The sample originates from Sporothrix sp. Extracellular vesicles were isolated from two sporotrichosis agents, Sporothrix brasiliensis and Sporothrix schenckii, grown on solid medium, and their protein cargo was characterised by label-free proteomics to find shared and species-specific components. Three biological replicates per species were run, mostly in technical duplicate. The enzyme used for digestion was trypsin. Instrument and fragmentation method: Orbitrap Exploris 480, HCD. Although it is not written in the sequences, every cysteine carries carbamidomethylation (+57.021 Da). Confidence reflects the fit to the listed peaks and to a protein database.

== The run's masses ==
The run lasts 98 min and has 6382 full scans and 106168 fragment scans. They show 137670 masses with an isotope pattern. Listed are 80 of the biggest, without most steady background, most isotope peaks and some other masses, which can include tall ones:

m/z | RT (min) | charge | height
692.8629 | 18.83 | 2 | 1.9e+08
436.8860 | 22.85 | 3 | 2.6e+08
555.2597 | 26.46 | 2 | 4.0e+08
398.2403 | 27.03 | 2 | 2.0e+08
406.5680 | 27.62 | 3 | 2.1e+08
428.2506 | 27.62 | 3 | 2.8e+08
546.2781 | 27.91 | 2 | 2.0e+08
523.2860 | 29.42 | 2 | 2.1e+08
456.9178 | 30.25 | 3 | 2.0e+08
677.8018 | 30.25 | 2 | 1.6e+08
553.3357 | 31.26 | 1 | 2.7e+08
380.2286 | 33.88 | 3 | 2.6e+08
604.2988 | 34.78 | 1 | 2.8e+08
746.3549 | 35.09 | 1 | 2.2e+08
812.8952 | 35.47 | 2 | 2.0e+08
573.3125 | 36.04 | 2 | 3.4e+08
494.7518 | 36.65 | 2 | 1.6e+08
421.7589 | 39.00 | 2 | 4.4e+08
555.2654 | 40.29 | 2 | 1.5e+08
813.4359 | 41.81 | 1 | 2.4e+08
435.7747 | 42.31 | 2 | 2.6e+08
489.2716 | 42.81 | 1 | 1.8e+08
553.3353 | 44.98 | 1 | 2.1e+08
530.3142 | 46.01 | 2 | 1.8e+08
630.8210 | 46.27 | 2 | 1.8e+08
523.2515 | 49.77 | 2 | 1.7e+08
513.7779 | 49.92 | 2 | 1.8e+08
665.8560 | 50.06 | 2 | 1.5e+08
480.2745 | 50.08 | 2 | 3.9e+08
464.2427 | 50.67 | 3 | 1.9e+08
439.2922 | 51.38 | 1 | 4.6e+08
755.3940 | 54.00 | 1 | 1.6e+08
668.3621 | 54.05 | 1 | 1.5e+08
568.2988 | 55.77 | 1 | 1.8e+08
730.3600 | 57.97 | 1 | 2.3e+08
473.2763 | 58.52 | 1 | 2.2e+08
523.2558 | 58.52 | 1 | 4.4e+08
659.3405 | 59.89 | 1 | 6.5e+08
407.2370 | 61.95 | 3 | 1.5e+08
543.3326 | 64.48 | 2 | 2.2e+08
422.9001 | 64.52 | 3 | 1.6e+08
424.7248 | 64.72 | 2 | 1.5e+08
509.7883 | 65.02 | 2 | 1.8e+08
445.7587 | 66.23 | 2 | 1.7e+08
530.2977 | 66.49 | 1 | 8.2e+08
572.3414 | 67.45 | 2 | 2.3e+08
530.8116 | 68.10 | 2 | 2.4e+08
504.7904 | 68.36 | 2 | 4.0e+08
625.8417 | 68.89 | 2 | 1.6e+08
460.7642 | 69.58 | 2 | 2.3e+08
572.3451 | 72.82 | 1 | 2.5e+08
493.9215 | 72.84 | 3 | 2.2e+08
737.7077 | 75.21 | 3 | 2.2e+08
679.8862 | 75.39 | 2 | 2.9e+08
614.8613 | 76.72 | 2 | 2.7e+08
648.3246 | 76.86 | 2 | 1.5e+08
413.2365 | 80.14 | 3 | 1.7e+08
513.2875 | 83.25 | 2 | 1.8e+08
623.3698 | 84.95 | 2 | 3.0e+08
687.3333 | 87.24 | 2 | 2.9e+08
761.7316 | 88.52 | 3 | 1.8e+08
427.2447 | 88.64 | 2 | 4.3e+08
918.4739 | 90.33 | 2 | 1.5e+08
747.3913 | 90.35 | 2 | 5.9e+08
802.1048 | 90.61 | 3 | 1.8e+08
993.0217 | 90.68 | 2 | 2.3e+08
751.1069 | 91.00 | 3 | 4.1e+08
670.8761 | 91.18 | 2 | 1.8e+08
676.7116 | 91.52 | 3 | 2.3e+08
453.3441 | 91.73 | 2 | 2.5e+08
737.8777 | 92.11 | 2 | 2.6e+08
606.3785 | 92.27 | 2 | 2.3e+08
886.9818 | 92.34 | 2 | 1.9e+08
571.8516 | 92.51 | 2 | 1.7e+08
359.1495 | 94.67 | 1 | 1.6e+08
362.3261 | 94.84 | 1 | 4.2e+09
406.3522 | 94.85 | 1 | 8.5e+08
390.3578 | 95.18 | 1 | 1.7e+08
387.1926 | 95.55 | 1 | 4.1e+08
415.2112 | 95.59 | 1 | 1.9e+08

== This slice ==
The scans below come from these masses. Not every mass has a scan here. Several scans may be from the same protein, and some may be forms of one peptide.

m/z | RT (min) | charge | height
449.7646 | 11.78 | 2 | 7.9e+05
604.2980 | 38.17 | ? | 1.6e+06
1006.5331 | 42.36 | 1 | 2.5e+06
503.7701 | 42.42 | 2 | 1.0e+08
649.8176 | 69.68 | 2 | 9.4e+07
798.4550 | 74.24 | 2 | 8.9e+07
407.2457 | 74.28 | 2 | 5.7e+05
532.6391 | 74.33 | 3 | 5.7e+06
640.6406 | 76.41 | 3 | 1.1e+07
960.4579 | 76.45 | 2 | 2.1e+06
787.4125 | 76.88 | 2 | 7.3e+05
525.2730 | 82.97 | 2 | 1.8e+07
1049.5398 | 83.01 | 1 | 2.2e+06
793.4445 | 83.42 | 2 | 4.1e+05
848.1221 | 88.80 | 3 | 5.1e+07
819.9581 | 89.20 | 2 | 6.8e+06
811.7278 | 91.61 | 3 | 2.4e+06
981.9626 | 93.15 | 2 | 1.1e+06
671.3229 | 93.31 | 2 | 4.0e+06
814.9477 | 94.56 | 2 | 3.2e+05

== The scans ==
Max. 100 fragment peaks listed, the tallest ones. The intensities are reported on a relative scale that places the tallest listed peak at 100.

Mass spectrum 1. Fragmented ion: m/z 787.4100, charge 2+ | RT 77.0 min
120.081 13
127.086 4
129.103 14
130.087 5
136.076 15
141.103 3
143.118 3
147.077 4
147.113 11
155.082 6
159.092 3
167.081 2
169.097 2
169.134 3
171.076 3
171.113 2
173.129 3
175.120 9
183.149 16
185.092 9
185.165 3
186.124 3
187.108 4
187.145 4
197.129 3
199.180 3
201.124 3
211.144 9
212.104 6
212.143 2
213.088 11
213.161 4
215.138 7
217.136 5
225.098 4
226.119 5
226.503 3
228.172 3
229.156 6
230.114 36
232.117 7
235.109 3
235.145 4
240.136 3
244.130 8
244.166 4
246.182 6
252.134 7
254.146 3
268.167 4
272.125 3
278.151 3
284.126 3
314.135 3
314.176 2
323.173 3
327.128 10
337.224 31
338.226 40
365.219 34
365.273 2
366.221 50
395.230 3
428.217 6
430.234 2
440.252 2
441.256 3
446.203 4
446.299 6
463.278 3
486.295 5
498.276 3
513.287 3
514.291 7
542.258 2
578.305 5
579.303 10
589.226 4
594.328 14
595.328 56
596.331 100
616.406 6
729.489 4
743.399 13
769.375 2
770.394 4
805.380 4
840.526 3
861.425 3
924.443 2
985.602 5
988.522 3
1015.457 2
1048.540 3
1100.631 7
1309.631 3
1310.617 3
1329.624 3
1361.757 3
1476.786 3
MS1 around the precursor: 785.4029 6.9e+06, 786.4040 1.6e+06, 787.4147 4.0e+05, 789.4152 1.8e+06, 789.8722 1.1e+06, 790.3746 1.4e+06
Fragment ions: 147.113: y1+ +K | 246.182: y2+ +V | 446.299: y4+ +SI | 616.406: y6+ +GI | 729.489: y7+ +L | 985.602: y9+ +QQ | 1100.631: y10+ +D | 1361.757: y12+ +NF | 1476.786: y13+ +D | 213.088: b2+ +PD | 327.128: b3+ +N | 589.226: b5+ +FD | 1015.457: b9+ | 129.103: y1-H2O+ | 130.087: y1-NH3+ | 228.172: y2-H2O+ | 229.156: y2-NH3+ | 840.526: y8-NH3+ | 1310.617: b12-H2O+ | 185.092: a2+ | 120.081: imm(F)
Rank 1: PDNFDQQLGISIVK
P(correct): 0.90

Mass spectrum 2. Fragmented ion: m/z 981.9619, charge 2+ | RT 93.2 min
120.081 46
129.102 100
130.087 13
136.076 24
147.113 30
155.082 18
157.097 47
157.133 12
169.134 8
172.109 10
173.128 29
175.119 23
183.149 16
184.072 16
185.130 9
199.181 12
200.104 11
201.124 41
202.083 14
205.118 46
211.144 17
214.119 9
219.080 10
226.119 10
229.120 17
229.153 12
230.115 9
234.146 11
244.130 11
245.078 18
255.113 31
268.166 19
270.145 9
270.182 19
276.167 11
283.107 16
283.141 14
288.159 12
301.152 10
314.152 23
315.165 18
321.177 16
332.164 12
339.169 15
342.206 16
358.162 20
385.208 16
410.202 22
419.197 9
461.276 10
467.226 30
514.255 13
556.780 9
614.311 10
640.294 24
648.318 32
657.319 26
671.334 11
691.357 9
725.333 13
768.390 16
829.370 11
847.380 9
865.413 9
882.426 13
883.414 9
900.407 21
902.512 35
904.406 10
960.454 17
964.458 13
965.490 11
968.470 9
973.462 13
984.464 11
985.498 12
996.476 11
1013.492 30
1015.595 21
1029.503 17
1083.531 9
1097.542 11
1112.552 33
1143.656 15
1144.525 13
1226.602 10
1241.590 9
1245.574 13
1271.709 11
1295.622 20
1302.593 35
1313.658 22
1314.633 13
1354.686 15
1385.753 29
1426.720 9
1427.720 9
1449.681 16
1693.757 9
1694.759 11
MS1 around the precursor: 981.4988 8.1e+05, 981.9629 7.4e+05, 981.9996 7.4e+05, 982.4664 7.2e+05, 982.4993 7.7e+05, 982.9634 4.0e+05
Fragment ions: 147.113: y1+ +K | 234.146: y2+ +S | 321.177: y3+ +S | 640.294: y6+ +GFD | 768.390: y7+ +K | 882.426: y8+ +N | 1029.503: y9+ +F | 1144.525: y10+ +D | 1245.574: y11+ +T | 1302.593: y12+ +G | 1449.681: y13+ +F | 725.333: y13++ | 1693.757: y15+ +DE | 847.380: y15++ | 157.097: b1+ +[+43.0058]-L | 270.182: b2+ +L | 385.208: b3+ +D | 514.255: b4+ +E | 130.087: y1-NH3+ | 865.413: y8-NH3+ | 900.407: b16-NH3++ | 129.102: a1+ | 358.162: internal LDE | 120.081: imm(F) | 1694.759: y15+ M+1
Rank 1: [+43.0058]-LLDEFGTDFNKGFDSSK
P(correct): 0.90

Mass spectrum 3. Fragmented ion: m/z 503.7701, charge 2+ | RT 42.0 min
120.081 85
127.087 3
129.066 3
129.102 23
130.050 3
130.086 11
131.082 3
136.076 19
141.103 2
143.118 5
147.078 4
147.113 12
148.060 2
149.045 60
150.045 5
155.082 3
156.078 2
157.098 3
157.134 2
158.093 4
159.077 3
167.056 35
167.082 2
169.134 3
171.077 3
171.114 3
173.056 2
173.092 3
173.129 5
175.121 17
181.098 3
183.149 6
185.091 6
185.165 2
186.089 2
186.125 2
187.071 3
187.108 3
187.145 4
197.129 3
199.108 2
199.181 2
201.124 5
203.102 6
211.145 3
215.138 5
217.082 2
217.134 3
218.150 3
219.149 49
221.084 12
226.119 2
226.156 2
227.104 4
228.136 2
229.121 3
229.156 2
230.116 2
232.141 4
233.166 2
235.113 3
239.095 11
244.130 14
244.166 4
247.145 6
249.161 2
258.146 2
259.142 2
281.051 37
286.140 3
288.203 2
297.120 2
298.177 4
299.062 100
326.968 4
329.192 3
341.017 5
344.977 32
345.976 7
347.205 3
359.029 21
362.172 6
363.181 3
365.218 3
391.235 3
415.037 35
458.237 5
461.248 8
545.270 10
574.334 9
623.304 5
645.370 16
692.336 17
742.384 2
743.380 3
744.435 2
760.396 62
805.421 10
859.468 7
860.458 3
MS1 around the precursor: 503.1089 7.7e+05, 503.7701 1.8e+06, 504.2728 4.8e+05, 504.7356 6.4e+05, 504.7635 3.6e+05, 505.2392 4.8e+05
Fragment ions: 175.121: y1+ +R | 347.205: y3+ +AT | 461.248: y4+ +N | 574.334: y5+ +L | 645.370: y6+ +A | 760.396: y7+ +D | 859.468: y8+ +V | 247.145: b2+ +FV | 362.172: b3+ +D | 158.093: y1-NH3+ | 259.142: y2-NH3+ | 329.192: y3-H2O+ | 742.384: y7-H2O+ | 219.149: a2+ | 286.140: internal VDA | 120.081: imm(F)
Rank 1: FVDALNATR
P(correct): 0.99

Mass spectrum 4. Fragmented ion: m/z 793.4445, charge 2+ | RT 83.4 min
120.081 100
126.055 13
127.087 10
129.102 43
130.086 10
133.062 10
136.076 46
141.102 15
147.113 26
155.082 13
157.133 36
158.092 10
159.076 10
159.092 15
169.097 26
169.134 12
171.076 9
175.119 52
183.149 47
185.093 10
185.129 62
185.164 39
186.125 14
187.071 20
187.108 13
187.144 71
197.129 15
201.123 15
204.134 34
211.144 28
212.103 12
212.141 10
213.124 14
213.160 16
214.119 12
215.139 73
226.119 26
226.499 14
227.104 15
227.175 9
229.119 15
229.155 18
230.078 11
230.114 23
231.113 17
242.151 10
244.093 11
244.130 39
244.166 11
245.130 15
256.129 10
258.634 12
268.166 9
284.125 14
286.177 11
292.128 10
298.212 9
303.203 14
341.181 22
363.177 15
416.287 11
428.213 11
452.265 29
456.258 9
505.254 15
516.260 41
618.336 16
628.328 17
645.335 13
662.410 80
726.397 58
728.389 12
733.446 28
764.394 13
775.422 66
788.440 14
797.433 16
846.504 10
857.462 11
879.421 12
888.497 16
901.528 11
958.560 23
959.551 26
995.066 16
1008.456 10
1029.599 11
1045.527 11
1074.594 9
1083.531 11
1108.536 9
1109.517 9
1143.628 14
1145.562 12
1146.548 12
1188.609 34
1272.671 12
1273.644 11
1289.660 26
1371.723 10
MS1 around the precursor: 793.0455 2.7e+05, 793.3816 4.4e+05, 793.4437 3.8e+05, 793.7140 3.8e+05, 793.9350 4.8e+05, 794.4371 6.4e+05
Fragment ions: 147.113: y1+ +K | 204.134: y2+ +G | 303.203: y3+ +V | 416.287: y4+ +I | 788.440: y8+ | 901.528: y9+ +L | 958.560: y10+ +G | 1029.599: y11+ +A | 1143.628: y12+ +N | 1272.671: y13+ +E | 1371.723: y14+ +V | 215.139: b2+ +TI | 628.328: b6+ | 129.102: y1-H2O+ | 130.086: y1-NH3+ | 186.125: y2-H2O+ | 187.108: y2-NH3+ | 286.177: y3-NH3+ | 197.129: b2-H2O+ | 187.144: a2+
Rank 1: TIVENAGLEGSVIVGK
P(correct): 0.99
Probably mixed in: IALTDNAIIEESLGK (2+, m/z 793.94): 185.129: b2+ | 298.212: b3+ | 775.422: y7+ | 888.497: y8+ | 1188.609: y11+ | 1289.660: y12+

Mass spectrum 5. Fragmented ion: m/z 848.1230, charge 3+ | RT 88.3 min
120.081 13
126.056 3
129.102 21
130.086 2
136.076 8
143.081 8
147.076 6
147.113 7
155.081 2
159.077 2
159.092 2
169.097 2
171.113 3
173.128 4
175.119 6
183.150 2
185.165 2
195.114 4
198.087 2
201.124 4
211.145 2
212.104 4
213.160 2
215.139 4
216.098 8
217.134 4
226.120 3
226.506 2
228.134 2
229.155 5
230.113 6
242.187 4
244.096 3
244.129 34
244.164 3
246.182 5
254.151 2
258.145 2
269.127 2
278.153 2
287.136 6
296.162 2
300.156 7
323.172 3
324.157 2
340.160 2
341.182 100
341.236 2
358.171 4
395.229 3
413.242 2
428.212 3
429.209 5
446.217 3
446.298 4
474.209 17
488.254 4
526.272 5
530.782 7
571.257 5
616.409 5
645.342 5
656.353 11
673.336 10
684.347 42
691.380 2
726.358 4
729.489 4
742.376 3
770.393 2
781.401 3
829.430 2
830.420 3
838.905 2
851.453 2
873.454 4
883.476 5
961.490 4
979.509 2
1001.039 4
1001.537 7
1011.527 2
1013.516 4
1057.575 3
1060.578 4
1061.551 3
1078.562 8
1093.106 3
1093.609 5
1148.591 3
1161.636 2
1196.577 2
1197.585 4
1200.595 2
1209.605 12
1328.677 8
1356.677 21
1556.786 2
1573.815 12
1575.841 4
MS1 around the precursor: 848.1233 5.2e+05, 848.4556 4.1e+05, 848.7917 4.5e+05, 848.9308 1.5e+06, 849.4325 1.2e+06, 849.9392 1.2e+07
Fragment ions: no assignments
Rank 1: unassigned

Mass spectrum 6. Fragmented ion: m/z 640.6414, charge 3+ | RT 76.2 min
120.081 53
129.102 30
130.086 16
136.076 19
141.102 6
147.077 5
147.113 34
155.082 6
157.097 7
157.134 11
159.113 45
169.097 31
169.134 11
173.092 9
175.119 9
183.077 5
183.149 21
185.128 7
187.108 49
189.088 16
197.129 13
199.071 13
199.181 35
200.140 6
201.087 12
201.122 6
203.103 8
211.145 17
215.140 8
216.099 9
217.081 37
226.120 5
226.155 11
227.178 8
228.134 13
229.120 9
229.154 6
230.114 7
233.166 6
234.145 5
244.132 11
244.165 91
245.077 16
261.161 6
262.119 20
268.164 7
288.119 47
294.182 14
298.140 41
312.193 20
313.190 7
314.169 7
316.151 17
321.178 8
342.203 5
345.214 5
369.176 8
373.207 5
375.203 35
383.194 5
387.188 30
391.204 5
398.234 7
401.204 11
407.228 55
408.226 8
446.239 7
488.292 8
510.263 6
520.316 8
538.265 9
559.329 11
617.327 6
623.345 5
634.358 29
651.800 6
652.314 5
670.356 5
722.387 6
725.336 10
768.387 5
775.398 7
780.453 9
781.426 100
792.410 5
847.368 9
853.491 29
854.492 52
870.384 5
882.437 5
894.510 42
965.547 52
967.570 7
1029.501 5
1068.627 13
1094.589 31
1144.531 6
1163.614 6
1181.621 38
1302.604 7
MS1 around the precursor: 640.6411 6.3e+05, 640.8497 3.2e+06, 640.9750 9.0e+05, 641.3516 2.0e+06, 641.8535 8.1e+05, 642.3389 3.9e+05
Compared with scan 2, this peptide measures about 43.01 Da lighter. Recurring here: scan 2's y3+, y7+, y8+, y9+, y10+, y12+, y13++ and y15++. Shifted by that mass: that scan's b2+ to 227.178, b3+ to 342.203.
Fragment ions: 147.113: y1+ +K | 234.145: y2+ +S | 321.178: y3+ +S | 768.387: y7+ | 882.437: y8+ +N | 1029.501: y9+ +F | 1144.531: y10+ +D | 1302.604: y12+ +GT | 651.800: y12++ | 725.336: y13++ +F | 847.368: y15++ +DE | 227.178: b2+ +LL | 342.203: b3+ +D | 129.102: y1-H2O+ | 130.086: y1-NH3+ | 199.181: a2+ | 120.081: imm(F)
Rank 1: LLDEFGTDFNKGFDSSK
P(correct): 0.90
Probably mixed in: VSEAIFNIYPK (2+, m/z 640.85): 187.108: b2+ | 244.165: y2+ | 316.151: b3+ | 387.188: b4+ | 407.228: y3+ | 520.316: y4+ | 634.358: y5+ | 781.426: y6+ | 894.510: y7+ | 965.547: y8+ | 1094.589: y9+ | 1181.621: y10+

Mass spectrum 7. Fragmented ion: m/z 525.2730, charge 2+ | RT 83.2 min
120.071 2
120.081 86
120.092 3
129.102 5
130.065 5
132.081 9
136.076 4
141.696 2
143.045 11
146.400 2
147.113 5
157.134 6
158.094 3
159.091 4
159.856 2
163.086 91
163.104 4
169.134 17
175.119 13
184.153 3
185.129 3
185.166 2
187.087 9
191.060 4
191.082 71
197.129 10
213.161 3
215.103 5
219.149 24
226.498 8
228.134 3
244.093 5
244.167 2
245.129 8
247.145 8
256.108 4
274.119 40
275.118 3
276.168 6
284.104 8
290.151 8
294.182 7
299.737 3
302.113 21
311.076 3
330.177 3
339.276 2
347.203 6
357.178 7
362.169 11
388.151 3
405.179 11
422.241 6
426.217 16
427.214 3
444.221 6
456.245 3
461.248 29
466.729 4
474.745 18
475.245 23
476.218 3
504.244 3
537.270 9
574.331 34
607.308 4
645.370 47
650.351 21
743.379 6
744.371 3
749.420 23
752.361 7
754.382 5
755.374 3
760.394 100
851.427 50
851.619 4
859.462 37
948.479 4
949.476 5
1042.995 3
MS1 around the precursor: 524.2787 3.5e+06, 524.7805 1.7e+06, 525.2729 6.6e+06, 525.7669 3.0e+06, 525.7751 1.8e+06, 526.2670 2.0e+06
Compared with scan 3, the neutral mass is about 43.01 Da heavier. The peaks in common include that scan's y1+, y3+, y4+, y5+, y6+, y7+ and y8+. Moved by the same mass: that scan's b2+ to 290.151, b3+ to 405.179.
Fragment ions: 175.119: y1+ +R | 276.168: y2+ +T | 347.203: y3+ +A | 461.248: y4+ +N | 574.331: y5+ +L | 645.370: y6+ +A | 760.394: y7+ +D | 859.462: y8+ +V | 191.082: b1+ +[+43.0058]-F | 290.151: b2+ +V | 405.179: b3+ +D | 476.218: b4+ +A | 158.094: y1-NH3+ | 330.177: y3-NH3+ | 444.221: y4-NH3+ | 743.379: y7-NH3+ | 163.086: a1+ | 157.134: internal AL-CO | 185.129: internal AL | 215.103: internal VD | 228.134: internal LN | 120.081: imm(F)
Rank 1: [+43.0058]-FVDALNATR
P(correct): 0.85

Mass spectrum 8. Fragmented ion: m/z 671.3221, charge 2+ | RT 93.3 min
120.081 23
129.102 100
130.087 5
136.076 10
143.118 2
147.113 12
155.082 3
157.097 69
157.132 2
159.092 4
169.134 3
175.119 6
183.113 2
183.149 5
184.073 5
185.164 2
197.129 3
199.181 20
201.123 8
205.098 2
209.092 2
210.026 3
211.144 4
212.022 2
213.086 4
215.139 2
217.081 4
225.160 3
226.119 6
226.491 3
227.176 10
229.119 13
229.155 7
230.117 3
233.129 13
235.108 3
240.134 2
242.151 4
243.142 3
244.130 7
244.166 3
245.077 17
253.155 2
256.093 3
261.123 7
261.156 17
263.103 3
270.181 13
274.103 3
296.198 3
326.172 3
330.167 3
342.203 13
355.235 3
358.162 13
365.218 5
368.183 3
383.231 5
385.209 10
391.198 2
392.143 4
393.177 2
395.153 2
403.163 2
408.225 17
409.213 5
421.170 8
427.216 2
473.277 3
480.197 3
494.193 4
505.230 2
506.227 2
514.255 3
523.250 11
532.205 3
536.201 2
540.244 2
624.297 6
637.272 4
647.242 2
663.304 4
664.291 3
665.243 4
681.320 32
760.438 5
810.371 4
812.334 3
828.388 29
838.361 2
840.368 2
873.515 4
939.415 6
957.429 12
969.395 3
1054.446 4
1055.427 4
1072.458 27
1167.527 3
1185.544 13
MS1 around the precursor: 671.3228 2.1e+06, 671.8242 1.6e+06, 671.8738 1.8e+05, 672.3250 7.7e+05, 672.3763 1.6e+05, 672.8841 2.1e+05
Relative to scan 2, the neutral mass is about 621.28 Da lighter. Recurring here: scan 2's b1+, b2+, b3+, b4+ and y1+. Moved by the same mass: scan 2's y9+ to 408.225 (y3+ here), y10+ to 523.250 (y4+ here), y11+ to 624.297 (y5+ here), y12+ to 681.320 (y6+ here), y13+ to 828.388 (y7+ here).
Fragment ions: 147.113: y1+ +K | 261.156: y2+ +N | 408.225: y3+ +F | 523.250: y4+ +D | 624.297: y5+ +T | 681.320: y6+ +G | 828.388: y7+ +F | 957.429: y8+ +E | 1072.458: y9+ +D | 1185.544: y10+ +L | 157.097: b1+ +[+43.0058]-L | 270.181: b2+ +L | 385.209: b3+ +D | 514.255: b4+ +E | 130.087: y1-NH3+ | 244.130: y2-NH3+ | 391.198: y3-NH3+ | 506.227: y4-NH3+ | 663.304: y6-H2O+ | 664.291: y6-NH3+ | 810.371: y7-H2O+ | 939.415: y8-H2O+ | 1054.446: y9-H2O+ | 1055.427: y9-NH3+ | 1167.527: y10-H2O+ | 129.102: a1+ | 201.123: internal LD-CO | 205.098: internal FG | 217.081: internal TD | 229.119: internal LD | 235.108: internal DF-CO | 245.077: internal DE | 256.093: internal GTD-H2O | 263.103: internal DF | 274.103: internal GTD | 358.162: internal LDE | 392.143: internal DEF | 421.170: internal FGTD | 505.230: internal LDEF | 120.081: imm(F)
Rank 1: [+43.0058]-LLDEFGTDFNK
P(correct): 0.80

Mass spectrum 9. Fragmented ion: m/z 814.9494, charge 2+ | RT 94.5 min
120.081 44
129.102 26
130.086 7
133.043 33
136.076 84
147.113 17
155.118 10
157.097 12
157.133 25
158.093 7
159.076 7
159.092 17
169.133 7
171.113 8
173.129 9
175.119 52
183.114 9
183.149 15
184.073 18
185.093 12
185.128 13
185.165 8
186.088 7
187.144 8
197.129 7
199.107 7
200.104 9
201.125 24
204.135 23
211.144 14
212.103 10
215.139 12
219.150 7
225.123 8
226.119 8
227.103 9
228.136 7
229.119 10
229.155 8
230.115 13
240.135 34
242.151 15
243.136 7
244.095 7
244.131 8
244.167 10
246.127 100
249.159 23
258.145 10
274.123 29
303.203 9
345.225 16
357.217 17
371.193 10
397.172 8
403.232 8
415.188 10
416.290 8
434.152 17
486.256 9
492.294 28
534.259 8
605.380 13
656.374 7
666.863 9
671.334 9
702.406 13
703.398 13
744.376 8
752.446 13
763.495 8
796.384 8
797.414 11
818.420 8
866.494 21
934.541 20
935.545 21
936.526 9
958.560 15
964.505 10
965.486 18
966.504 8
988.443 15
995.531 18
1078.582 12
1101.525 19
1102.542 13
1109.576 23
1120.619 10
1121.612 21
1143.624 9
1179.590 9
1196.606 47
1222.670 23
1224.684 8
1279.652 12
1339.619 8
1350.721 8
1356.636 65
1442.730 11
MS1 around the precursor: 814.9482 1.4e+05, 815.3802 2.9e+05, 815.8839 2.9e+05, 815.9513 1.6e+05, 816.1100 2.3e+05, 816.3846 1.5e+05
Fragment ions: 147.113: y1+ +K | 204.135: y2+ +G | 303.203: y3+ +V | 416.290: y4+ +I | 958.560: y10+ | 258.145: b2+ +[+43.0058]-TI | 357.217: b3+ +V | 486.256: b4+ +E | 671.334: b6+ +NA | 129.102: y1-H2O+ | 130.086: y1-NH3+ | 240.135: b2-H2O+
Rank 1: [+43.0058]-TIVENAGLEGSVIVGK
P(correct): 0.40

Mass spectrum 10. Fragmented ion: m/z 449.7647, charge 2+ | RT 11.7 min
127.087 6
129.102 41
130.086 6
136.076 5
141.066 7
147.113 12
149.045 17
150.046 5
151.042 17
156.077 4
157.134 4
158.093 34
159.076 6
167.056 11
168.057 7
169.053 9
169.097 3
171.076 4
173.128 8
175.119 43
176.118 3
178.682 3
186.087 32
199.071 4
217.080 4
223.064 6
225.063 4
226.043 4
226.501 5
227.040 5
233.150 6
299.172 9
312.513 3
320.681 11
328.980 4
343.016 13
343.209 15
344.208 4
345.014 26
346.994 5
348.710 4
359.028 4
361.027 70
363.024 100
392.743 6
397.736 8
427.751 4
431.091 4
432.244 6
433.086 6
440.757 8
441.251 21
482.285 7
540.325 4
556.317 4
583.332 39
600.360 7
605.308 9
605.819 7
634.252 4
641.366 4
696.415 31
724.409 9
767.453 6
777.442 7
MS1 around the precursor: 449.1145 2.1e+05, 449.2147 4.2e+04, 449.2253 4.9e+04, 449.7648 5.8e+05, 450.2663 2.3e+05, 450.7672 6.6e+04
Fragment ions: 175.119: y1+ +R | 343.209: y3+ +PA | 600.360: y5+ +TR | 392.743: y7++ +AI | 186.087: b2+ +NA | 299.172: b3+ +I | 556.317: b5+ +TR | 724.409: b7+ +PA | 482.285: y4-NH3+ | 583.332: y5-NH3+ | 696.415: y6-NH3+ | 348.710: y6-NH3++ | 767.453: y7-NH3+ | 158.093: a2+ | 440.757: precursor-H2O++ | 441.251: precursor-NH3++
Rank 1: NAITRPAR
P(correct): 0.90

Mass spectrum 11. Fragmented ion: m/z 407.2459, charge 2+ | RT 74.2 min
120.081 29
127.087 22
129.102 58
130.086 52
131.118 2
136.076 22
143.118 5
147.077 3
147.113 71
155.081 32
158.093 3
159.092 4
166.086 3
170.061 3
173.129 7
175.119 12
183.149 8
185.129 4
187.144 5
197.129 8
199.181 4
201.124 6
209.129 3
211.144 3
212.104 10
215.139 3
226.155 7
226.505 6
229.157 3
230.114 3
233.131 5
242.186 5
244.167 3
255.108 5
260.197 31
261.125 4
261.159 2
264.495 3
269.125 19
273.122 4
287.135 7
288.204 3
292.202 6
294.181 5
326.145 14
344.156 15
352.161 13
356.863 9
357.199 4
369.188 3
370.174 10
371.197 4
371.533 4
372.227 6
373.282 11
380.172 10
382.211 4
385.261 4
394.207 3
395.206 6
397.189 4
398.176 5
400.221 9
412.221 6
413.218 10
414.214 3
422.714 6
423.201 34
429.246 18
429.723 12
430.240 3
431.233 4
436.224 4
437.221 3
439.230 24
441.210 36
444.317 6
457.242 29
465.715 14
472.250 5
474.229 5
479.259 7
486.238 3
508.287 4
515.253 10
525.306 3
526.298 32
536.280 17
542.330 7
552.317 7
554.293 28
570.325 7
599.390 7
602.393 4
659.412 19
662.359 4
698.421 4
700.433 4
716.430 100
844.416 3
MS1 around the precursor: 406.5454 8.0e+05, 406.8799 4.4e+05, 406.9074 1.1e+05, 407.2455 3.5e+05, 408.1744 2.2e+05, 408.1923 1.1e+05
Fragment ions: 147.113: y1+ +K | 260.197: y2+ +I | 373.282: y3+ +L | 444.317: y4+ +A | 602.393: y6+ +GT | 659.412: y7+ +G | 716.430: y8+ +G | 155.081: b2+ +PG | 212.104: b3+ +G | 269.125: b4+ +G | 370.174: b5+ +T | 441.210: b6+ +A | 554.293: b7+ +L | 129.102: y1-H2O+ | 130.086: y1-NH3+ | 242.186: y2-H2O+ | 698.421: y8-H2O+ | 352.161: b5-H2O+ | 423.201: b6-H2O+ | 536.280: b7-H2O+ | 127.087: a2+ | 413.218: a6+ | 526.298: a7+ | 185.129: internal AL | 230.114: internal GTA | 273.122: internal GGGT | 287.135: internal GGTA
Rank 1: PGGGTALIK
P(correct): 0.99

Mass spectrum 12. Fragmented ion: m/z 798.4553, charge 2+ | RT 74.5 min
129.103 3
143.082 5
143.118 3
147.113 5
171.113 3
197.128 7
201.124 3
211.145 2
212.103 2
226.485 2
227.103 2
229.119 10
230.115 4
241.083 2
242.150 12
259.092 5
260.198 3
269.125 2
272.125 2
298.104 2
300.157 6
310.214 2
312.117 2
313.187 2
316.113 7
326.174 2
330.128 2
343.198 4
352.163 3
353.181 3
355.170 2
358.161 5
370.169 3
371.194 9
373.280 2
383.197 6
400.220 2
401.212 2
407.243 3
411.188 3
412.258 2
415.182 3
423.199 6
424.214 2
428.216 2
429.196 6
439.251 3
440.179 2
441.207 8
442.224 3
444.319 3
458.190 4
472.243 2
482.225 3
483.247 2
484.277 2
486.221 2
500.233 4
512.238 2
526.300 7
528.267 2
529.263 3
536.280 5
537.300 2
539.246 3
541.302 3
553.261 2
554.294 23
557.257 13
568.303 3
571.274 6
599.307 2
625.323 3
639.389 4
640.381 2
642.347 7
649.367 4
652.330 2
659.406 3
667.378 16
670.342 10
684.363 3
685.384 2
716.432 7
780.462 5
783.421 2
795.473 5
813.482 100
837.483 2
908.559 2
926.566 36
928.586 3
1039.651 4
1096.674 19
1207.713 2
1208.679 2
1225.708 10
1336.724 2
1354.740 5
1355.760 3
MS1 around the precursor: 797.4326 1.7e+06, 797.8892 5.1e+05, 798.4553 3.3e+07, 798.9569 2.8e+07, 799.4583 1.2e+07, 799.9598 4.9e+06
Against scan 11, the neutral mass is about 782.42 Da heavier. The peaks in common include scan 11's y1+, y2+, y3+, y4+, y7+ and y8+. Moved by the same mass: scan 11's b7+ to 1336.724 (b15+ here).
Fragment ions: 147.113: y1+ +K | 260.198: y2+ +I | 373.280: y3+ +L | 444.319: y4+ +A | 659.406: y7+ +GGT | 716.432: y8+ +G | 813.482: y9+ +P | 407.243: y9++ | 926.566: y10+ +L | 1039.651: y11+ +I | 1096.674: y12+ +G | 1225.708: y13+ +E | 1354.740: y14+ +E | 143.082: b2+ +AA | 242.150: b3+ +V | 371.194: b4+ +E | 500.233: b5+ +E | 557.257: b6+ +G | 670.342: b7+ +I | 783.421: b8+ +L | 1336.724: b15+ | 129.103: y1-H2O+ | 795.473: y9-H2O+ | 908.559: y10-H2O+ | 1207.713: y13-H2O+ | 1208.679: y13-NH3+ | 353.181: b4-H2O+ | 482.225: b5-H2O+ | 539.246: b6-H2O+ | 652.330: b7-H2O+ | 343.198: a4+ | 472.243: a5+ | 529.263: a6+ | 642.347: a7+ | 143.118: internal AV-CO | 171.113: internal AV | 201.124: internal VE-CO | 211.145: internal LP | 212.103: internal PGG | 229.119: internal VE | 230.115: internal GTA | 241.083: internal EE-H2O | 259.092: internal EE | 269.125: internal PGGG | 298.104: internal EEG-H2O | 300.157: internal AVE | 316.113: internal EEG | 358.161: internal VEE | 370.169: internal PGGGT | 415.182: internal VEEG | 429.196: internal AVEE | 441.207: internal PGGGTA
Rank 1: AAVEEGILPGGGTALIK
P(correct): 0.99

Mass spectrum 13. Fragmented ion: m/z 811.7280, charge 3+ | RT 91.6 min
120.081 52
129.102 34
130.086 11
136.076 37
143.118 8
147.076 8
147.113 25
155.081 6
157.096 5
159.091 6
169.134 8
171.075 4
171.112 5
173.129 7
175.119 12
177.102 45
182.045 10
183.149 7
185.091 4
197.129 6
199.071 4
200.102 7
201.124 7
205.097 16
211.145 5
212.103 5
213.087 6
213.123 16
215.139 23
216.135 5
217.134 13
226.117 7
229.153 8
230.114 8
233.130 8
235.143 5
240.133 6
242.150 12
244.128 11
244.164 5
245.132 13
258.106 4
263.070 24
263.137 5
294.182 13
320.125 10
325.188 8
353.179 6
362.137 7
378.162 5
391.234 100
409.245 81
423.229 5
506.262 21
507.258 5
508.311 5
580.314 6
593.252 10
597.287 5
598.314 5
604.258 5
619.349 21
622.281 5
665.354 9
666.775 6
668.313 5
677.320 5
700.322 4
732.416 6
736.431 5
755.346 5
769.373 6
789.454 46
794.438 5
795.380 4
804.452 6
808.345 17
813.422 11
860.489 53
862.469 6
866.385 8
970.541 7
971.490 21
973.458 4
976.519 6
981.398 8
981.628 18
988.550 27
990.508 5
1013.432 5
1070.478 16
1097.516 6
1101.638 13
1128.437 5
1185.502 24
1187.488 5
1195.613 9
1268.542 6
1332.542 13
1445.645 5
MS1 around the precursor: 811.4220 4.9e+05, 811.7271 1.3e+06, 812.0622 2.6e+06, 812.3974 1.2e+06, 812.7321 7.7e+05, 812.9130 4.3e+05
Fragment ions: 147.113: y1+ +K | 294.182: y2+ +F | 391.234: y3+ +P | 506.262: y4+ +D | 619.349: y5+ +L | 789.454: y7+ +GI | 860.489: y8+ +A | 988.550: y9+ +Q | 1101.638: y10+ +I | 813.422: y14++ | 205.097: b2+ +GF | 320.125: b3+ +D | 622.281: b6+ +SSK | 808.345: b8+ +GE | 1070.478: b10+ +YV | 1185.502: b11+ +D | 593.252: b11++ | 1332.542: b12+ +M[+15.9949] | 666.775: b12++ | 1445.645: b13+ +I | 129.102: y1-H2O+ | 130.086: y1-NH3+ | 970.541: y9-H2O+ | 1268.542: b12-CH4SO+ | 177.102: a2+ | 143.118: internal GI-CO | 171.112: internal GI | 185.091: internal DP-CO | 200.102: internal QA | 213.087: internal DP | 216.135: internal SK | 235.143: internal YV-CO | 242.150: internal IQ | 263.070: internal DM[+15.9949] | 263.137: internal YV | 362.137: internal VDM[+15.9949] | 120.081: imm(F) | 136.076: imm(Y)
Rank 1: GFDSSKGEYVDM[+15.9949]IQAGILDPFK
P(correct): 0.99

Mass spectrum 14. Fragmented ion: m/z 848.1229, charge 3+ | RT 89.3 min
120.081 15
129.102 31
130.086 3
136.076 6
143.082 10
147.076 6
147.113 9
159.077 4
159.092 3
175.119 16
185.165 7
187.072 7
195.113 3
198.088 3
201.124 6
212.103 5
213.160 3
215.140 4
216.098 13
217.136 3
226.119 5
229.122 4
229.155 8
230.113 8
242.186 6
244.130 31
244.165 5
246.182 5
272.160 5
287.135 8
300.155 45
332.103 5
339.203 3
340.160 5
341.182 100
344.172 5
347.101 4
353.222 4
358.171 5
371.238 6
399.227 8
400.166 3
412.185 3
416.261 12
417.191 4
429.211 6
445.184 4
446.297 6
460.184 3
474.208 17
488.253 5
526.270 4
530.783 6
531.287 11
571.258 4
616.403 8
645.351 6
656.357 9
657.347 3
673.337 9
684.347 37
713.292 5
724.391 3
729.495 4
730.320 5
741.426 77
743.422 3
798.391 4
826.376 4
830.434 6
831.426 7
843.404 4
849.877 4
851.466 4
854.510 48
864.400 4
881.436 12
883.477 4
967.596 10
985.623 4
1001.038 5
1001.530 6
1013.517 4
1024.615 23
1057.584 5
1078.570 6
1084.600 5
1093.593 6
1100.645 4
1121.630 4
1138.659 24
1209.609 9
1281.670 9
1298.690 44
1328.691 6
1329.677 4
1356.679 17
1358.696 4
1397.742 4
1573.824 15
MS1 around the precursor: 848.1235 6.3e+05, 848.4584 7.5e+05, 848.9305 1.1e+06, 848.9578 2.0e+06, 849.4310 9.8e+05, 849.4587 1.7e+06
Fragment ions: no assignments
Rank 1: unassigned

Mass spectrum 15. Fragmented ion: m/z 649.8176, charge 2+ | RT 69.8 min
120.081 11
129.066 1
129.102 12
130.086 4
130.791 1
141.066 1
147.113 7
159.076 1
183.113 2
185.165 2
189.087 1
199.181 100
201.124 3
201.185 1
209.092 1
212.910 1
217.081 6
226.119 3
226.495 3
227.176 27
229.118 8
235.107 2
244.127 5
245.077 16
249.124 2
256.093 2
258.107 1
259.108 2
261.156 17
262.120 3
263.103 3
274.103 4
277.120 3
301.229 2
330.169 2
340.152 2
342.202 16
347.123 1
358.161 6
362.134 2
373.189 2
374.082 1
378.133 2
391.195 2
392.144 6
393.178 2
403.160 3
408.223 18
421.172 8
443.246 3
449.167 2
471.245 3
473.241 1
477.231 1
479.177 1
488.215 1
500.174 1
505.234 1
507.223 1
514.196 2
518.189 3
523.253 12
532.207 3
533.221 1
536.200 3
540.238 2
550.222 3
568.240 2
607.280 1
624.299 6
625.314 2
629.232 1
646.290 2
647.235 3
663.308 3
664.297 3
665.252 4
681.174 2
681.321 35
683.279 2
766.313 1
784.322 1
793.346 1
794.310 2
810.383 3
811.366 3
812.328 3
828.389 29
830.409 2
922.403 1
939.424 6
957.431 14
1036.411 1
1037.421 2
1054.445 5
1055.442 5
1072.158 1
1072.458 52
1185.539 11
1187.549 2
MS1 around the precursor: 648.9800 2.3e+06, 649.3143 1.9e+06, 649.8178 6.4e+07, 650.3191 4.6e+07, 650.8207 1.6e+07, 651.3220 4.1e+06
Compared with scan 6, this peptide measures about 621.28 Da lighter. Shared peaks include scan 6's b2+, b3+ and y1+. Shifted by that mass: that scan's y8+ to 261.156 (y2+ here), y9+ to 408.223 (y3+ here), y10+ to 523.253 (y4+ here), y12+ to 681.321 (y6+ here).
Fragment ions: 147.113: y1+ +K | 261.156: y2+ +N | 408.223: y3+ +F | 523.253: y4+ +D | 624.299: y5+ +T | 681.321: y6+ +G | 828.389: y7+ +F | 957.431: y8+ +E | 1072.458: y9+ +D | 1185.539: y10+ +L | 227.176: b2+ +LL | 342.202: b3+ +D | 471.245: b4+ +E | 129.102: y1-H2O+ | 130.086: y1-NH3+ | 244.127: y2-NH3+ | 391.195: y3-NH3+ | 663.308: y6-H2O+ | 664.297: y6-NH3+ | 810.383: y7-H2O+ | 811.366: y7-NH3+ | 939.424: y8-H2O+ | 1054.445: y9-H2O+ | 199.181: a2+ | 141.066: internal GT-H2O | 159.076: internal GT | 189.087: internal TD-CO | 201.124: internal LD-CO | 217.081: internal TD | 229.118: internal LD | 235.107: internal DF-CO | 245.077: internal DE | 249.124: internal EF-CO | 256.093: internal GTD-H2O | 259.108: internal EF-H2O | 262.120: internal FN | 263.103: internal DF | 274.103: internal GTD | 277.120: internal EF | 340.152: internal LDE-H2O | 358.161: internal LDE | 392.144: internal DEF | 421.172: internal FGTD | 449.167: internal DEFG | 120.081: imm(F) | 1055.442: y9-H2O+ M+1
Rank 1: LLDEFGTDFNK
P(correct): 0.99

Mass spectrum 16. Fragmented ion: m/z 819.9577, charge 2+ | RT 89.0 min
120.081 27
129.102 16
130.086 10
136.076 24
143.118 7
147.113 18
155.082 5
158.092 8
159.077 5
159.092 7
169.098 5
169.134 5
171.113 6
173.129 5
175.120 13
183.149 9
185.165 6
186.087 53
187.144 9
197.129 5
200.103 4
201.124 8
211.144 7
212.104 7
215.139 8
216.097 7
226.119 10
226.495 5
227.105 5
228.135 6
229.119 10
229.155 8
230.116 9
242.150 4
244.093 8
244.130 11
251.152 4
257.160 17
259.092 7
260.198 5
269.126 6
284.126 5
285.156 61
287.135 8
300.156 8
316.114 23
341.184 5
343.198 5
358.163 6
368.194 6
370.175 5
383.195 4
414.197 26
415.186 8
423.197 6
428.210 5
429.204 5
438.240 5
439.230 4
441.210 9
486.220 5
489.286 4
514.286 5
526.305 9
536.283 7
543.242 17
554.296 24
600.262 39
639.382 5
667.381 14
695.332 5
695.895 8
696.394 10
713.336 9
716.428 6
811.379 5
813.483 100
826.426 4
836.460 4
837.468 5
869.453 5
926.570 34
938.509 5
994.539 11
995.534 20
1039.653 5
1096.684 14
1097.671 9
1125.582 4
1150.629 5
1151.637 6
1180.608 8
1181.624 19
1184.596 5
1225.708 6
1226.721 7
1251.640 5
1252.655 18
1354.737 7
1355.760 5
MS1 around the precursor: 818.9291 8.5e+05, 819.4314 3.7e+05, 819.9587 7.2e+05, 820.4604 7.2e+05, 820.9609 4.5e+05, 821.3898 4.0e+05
Against scan 12, this peptide measures about 43.00 Da heavier. Recurring here: that scan's y2+, y8+, y9+, y10+, y11+, y12+, y13+ and y14+. Moved by the same mass: that scan's b2+ to 186.087, b3+ to 285.156, b4+ to 414.197, b5+ to 543.242, b6+ to 600.262.
Fragment ions: 147.113: y1+ +K | 260.198: y2+ +I | 716.428: y8+ | 813.483: y9+ +P | 926.570: y10+ +L | 1039.653: y11+ +I | 1096.684: y12+ +G | 1225.708: y13+ +E | 1354.737: y14+ +E | 186.087: b2+ +[+43.0058]-AA | 285.156: b3+ +V | 414.197: b4+ +E | 543.242: b5+ +E | 600.262: b6+ +G | 713.336: b7+ +I | 826.426: b8+ +L | 129.102: y1-H2O+ | 130.086: y1-NH3+ | 695.332: b7-H2O+ | 158.092: a2+ | 257.160: a3+ | 143.118: internal AV-CO | 155.082: internal PG | 159.077: internal GT | 171.113: internal AV | 183.149: internal LP-CO | 201.124: internal VE-CO | 211.144: internal LP | 212.104: internal PGG | 216.097: internal GGT | 229.119: internal VE | 230.116: internal GTA | 259.092: internal EE | 269.126: internal PGGG | 287.135: internal GGTA | 300.156: internal AVE | 316.114: internal EEG | 343.198: internal GTAL | 358.163: internal VEE | 370.175: internal PGGGT | 441.210: internal PGGGTA | 1226.721: y13+ M+1
Rank 1: [+43.0058]-AAVEEGILPGGGTALIK
P(correct): 0.90

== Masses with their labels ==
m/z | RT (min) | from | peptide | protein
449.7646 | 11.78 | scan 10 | NAITRPAR | HSP60
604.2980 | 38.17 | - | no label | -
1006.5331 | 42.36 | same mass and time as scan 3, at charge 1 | FVDALNATR | HSP60
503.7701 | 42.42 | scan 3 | FVDALNATR | HSP60
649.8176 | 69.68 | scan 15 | LLDEFGTDFNK | HSP60
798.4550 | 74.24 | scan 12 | AAVEEGILPGGGTALIK | HSP60
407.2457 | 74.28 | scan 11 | PGGGTALIK | HSP60
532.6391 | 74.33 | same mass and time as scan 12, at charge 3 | AAVEEGILPGGGTALIK | HSP60
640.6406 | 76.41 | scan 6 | LLDEFGTDFNKGFDSSK | HSP60
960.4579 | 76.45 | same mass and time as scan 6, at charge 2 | LLDEFGTDFNKGFDSSK | HSP60
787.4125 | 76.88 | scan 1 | PDNFDQQLGISIVK | HSP60
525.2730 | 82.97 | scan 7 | [+43.0058]-FVDALNATR | HSP60
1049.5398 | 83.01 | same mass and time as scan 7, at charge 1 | [+43.0058]-FVDALNATR | HSP60
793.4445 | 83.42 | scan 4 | TIVENAGLEGSVIVGK | HSP60
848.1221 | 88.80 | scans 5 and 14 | no label | -
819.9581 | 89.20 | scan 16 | [+43.0058]-AAVEEGILPGGGTALIK | HSP60
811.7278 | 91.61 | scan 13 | GFDSSKGEYVDM[+15.9949]IQAGILDPFK | HSP60
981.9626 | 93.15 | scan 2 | [+43.0058]-LLDEFGTDFNKGFDSSK | HSP60
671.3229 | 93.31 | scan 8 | [+43.0058]-LLDEFGTDFNK (uncertain) | HSP60, if the peptide is right
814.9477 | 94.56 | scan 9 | [+43.0058]-TIVENAGLEGSVIVGK (only a guess) | HSP60, if the peptide is right

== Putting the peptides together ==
- Scans 1, 2, 3, 4, 6, 7, 10, 11, 12, 13, 15 and 16: 9 peptides of Chaperonin (HSP60, A0ABP0BD99, Sporothrix eucalyptigena). These scans cover residues 430-455 and 466-536 of its 591 residues. Scans 8 and 9 may belong here too.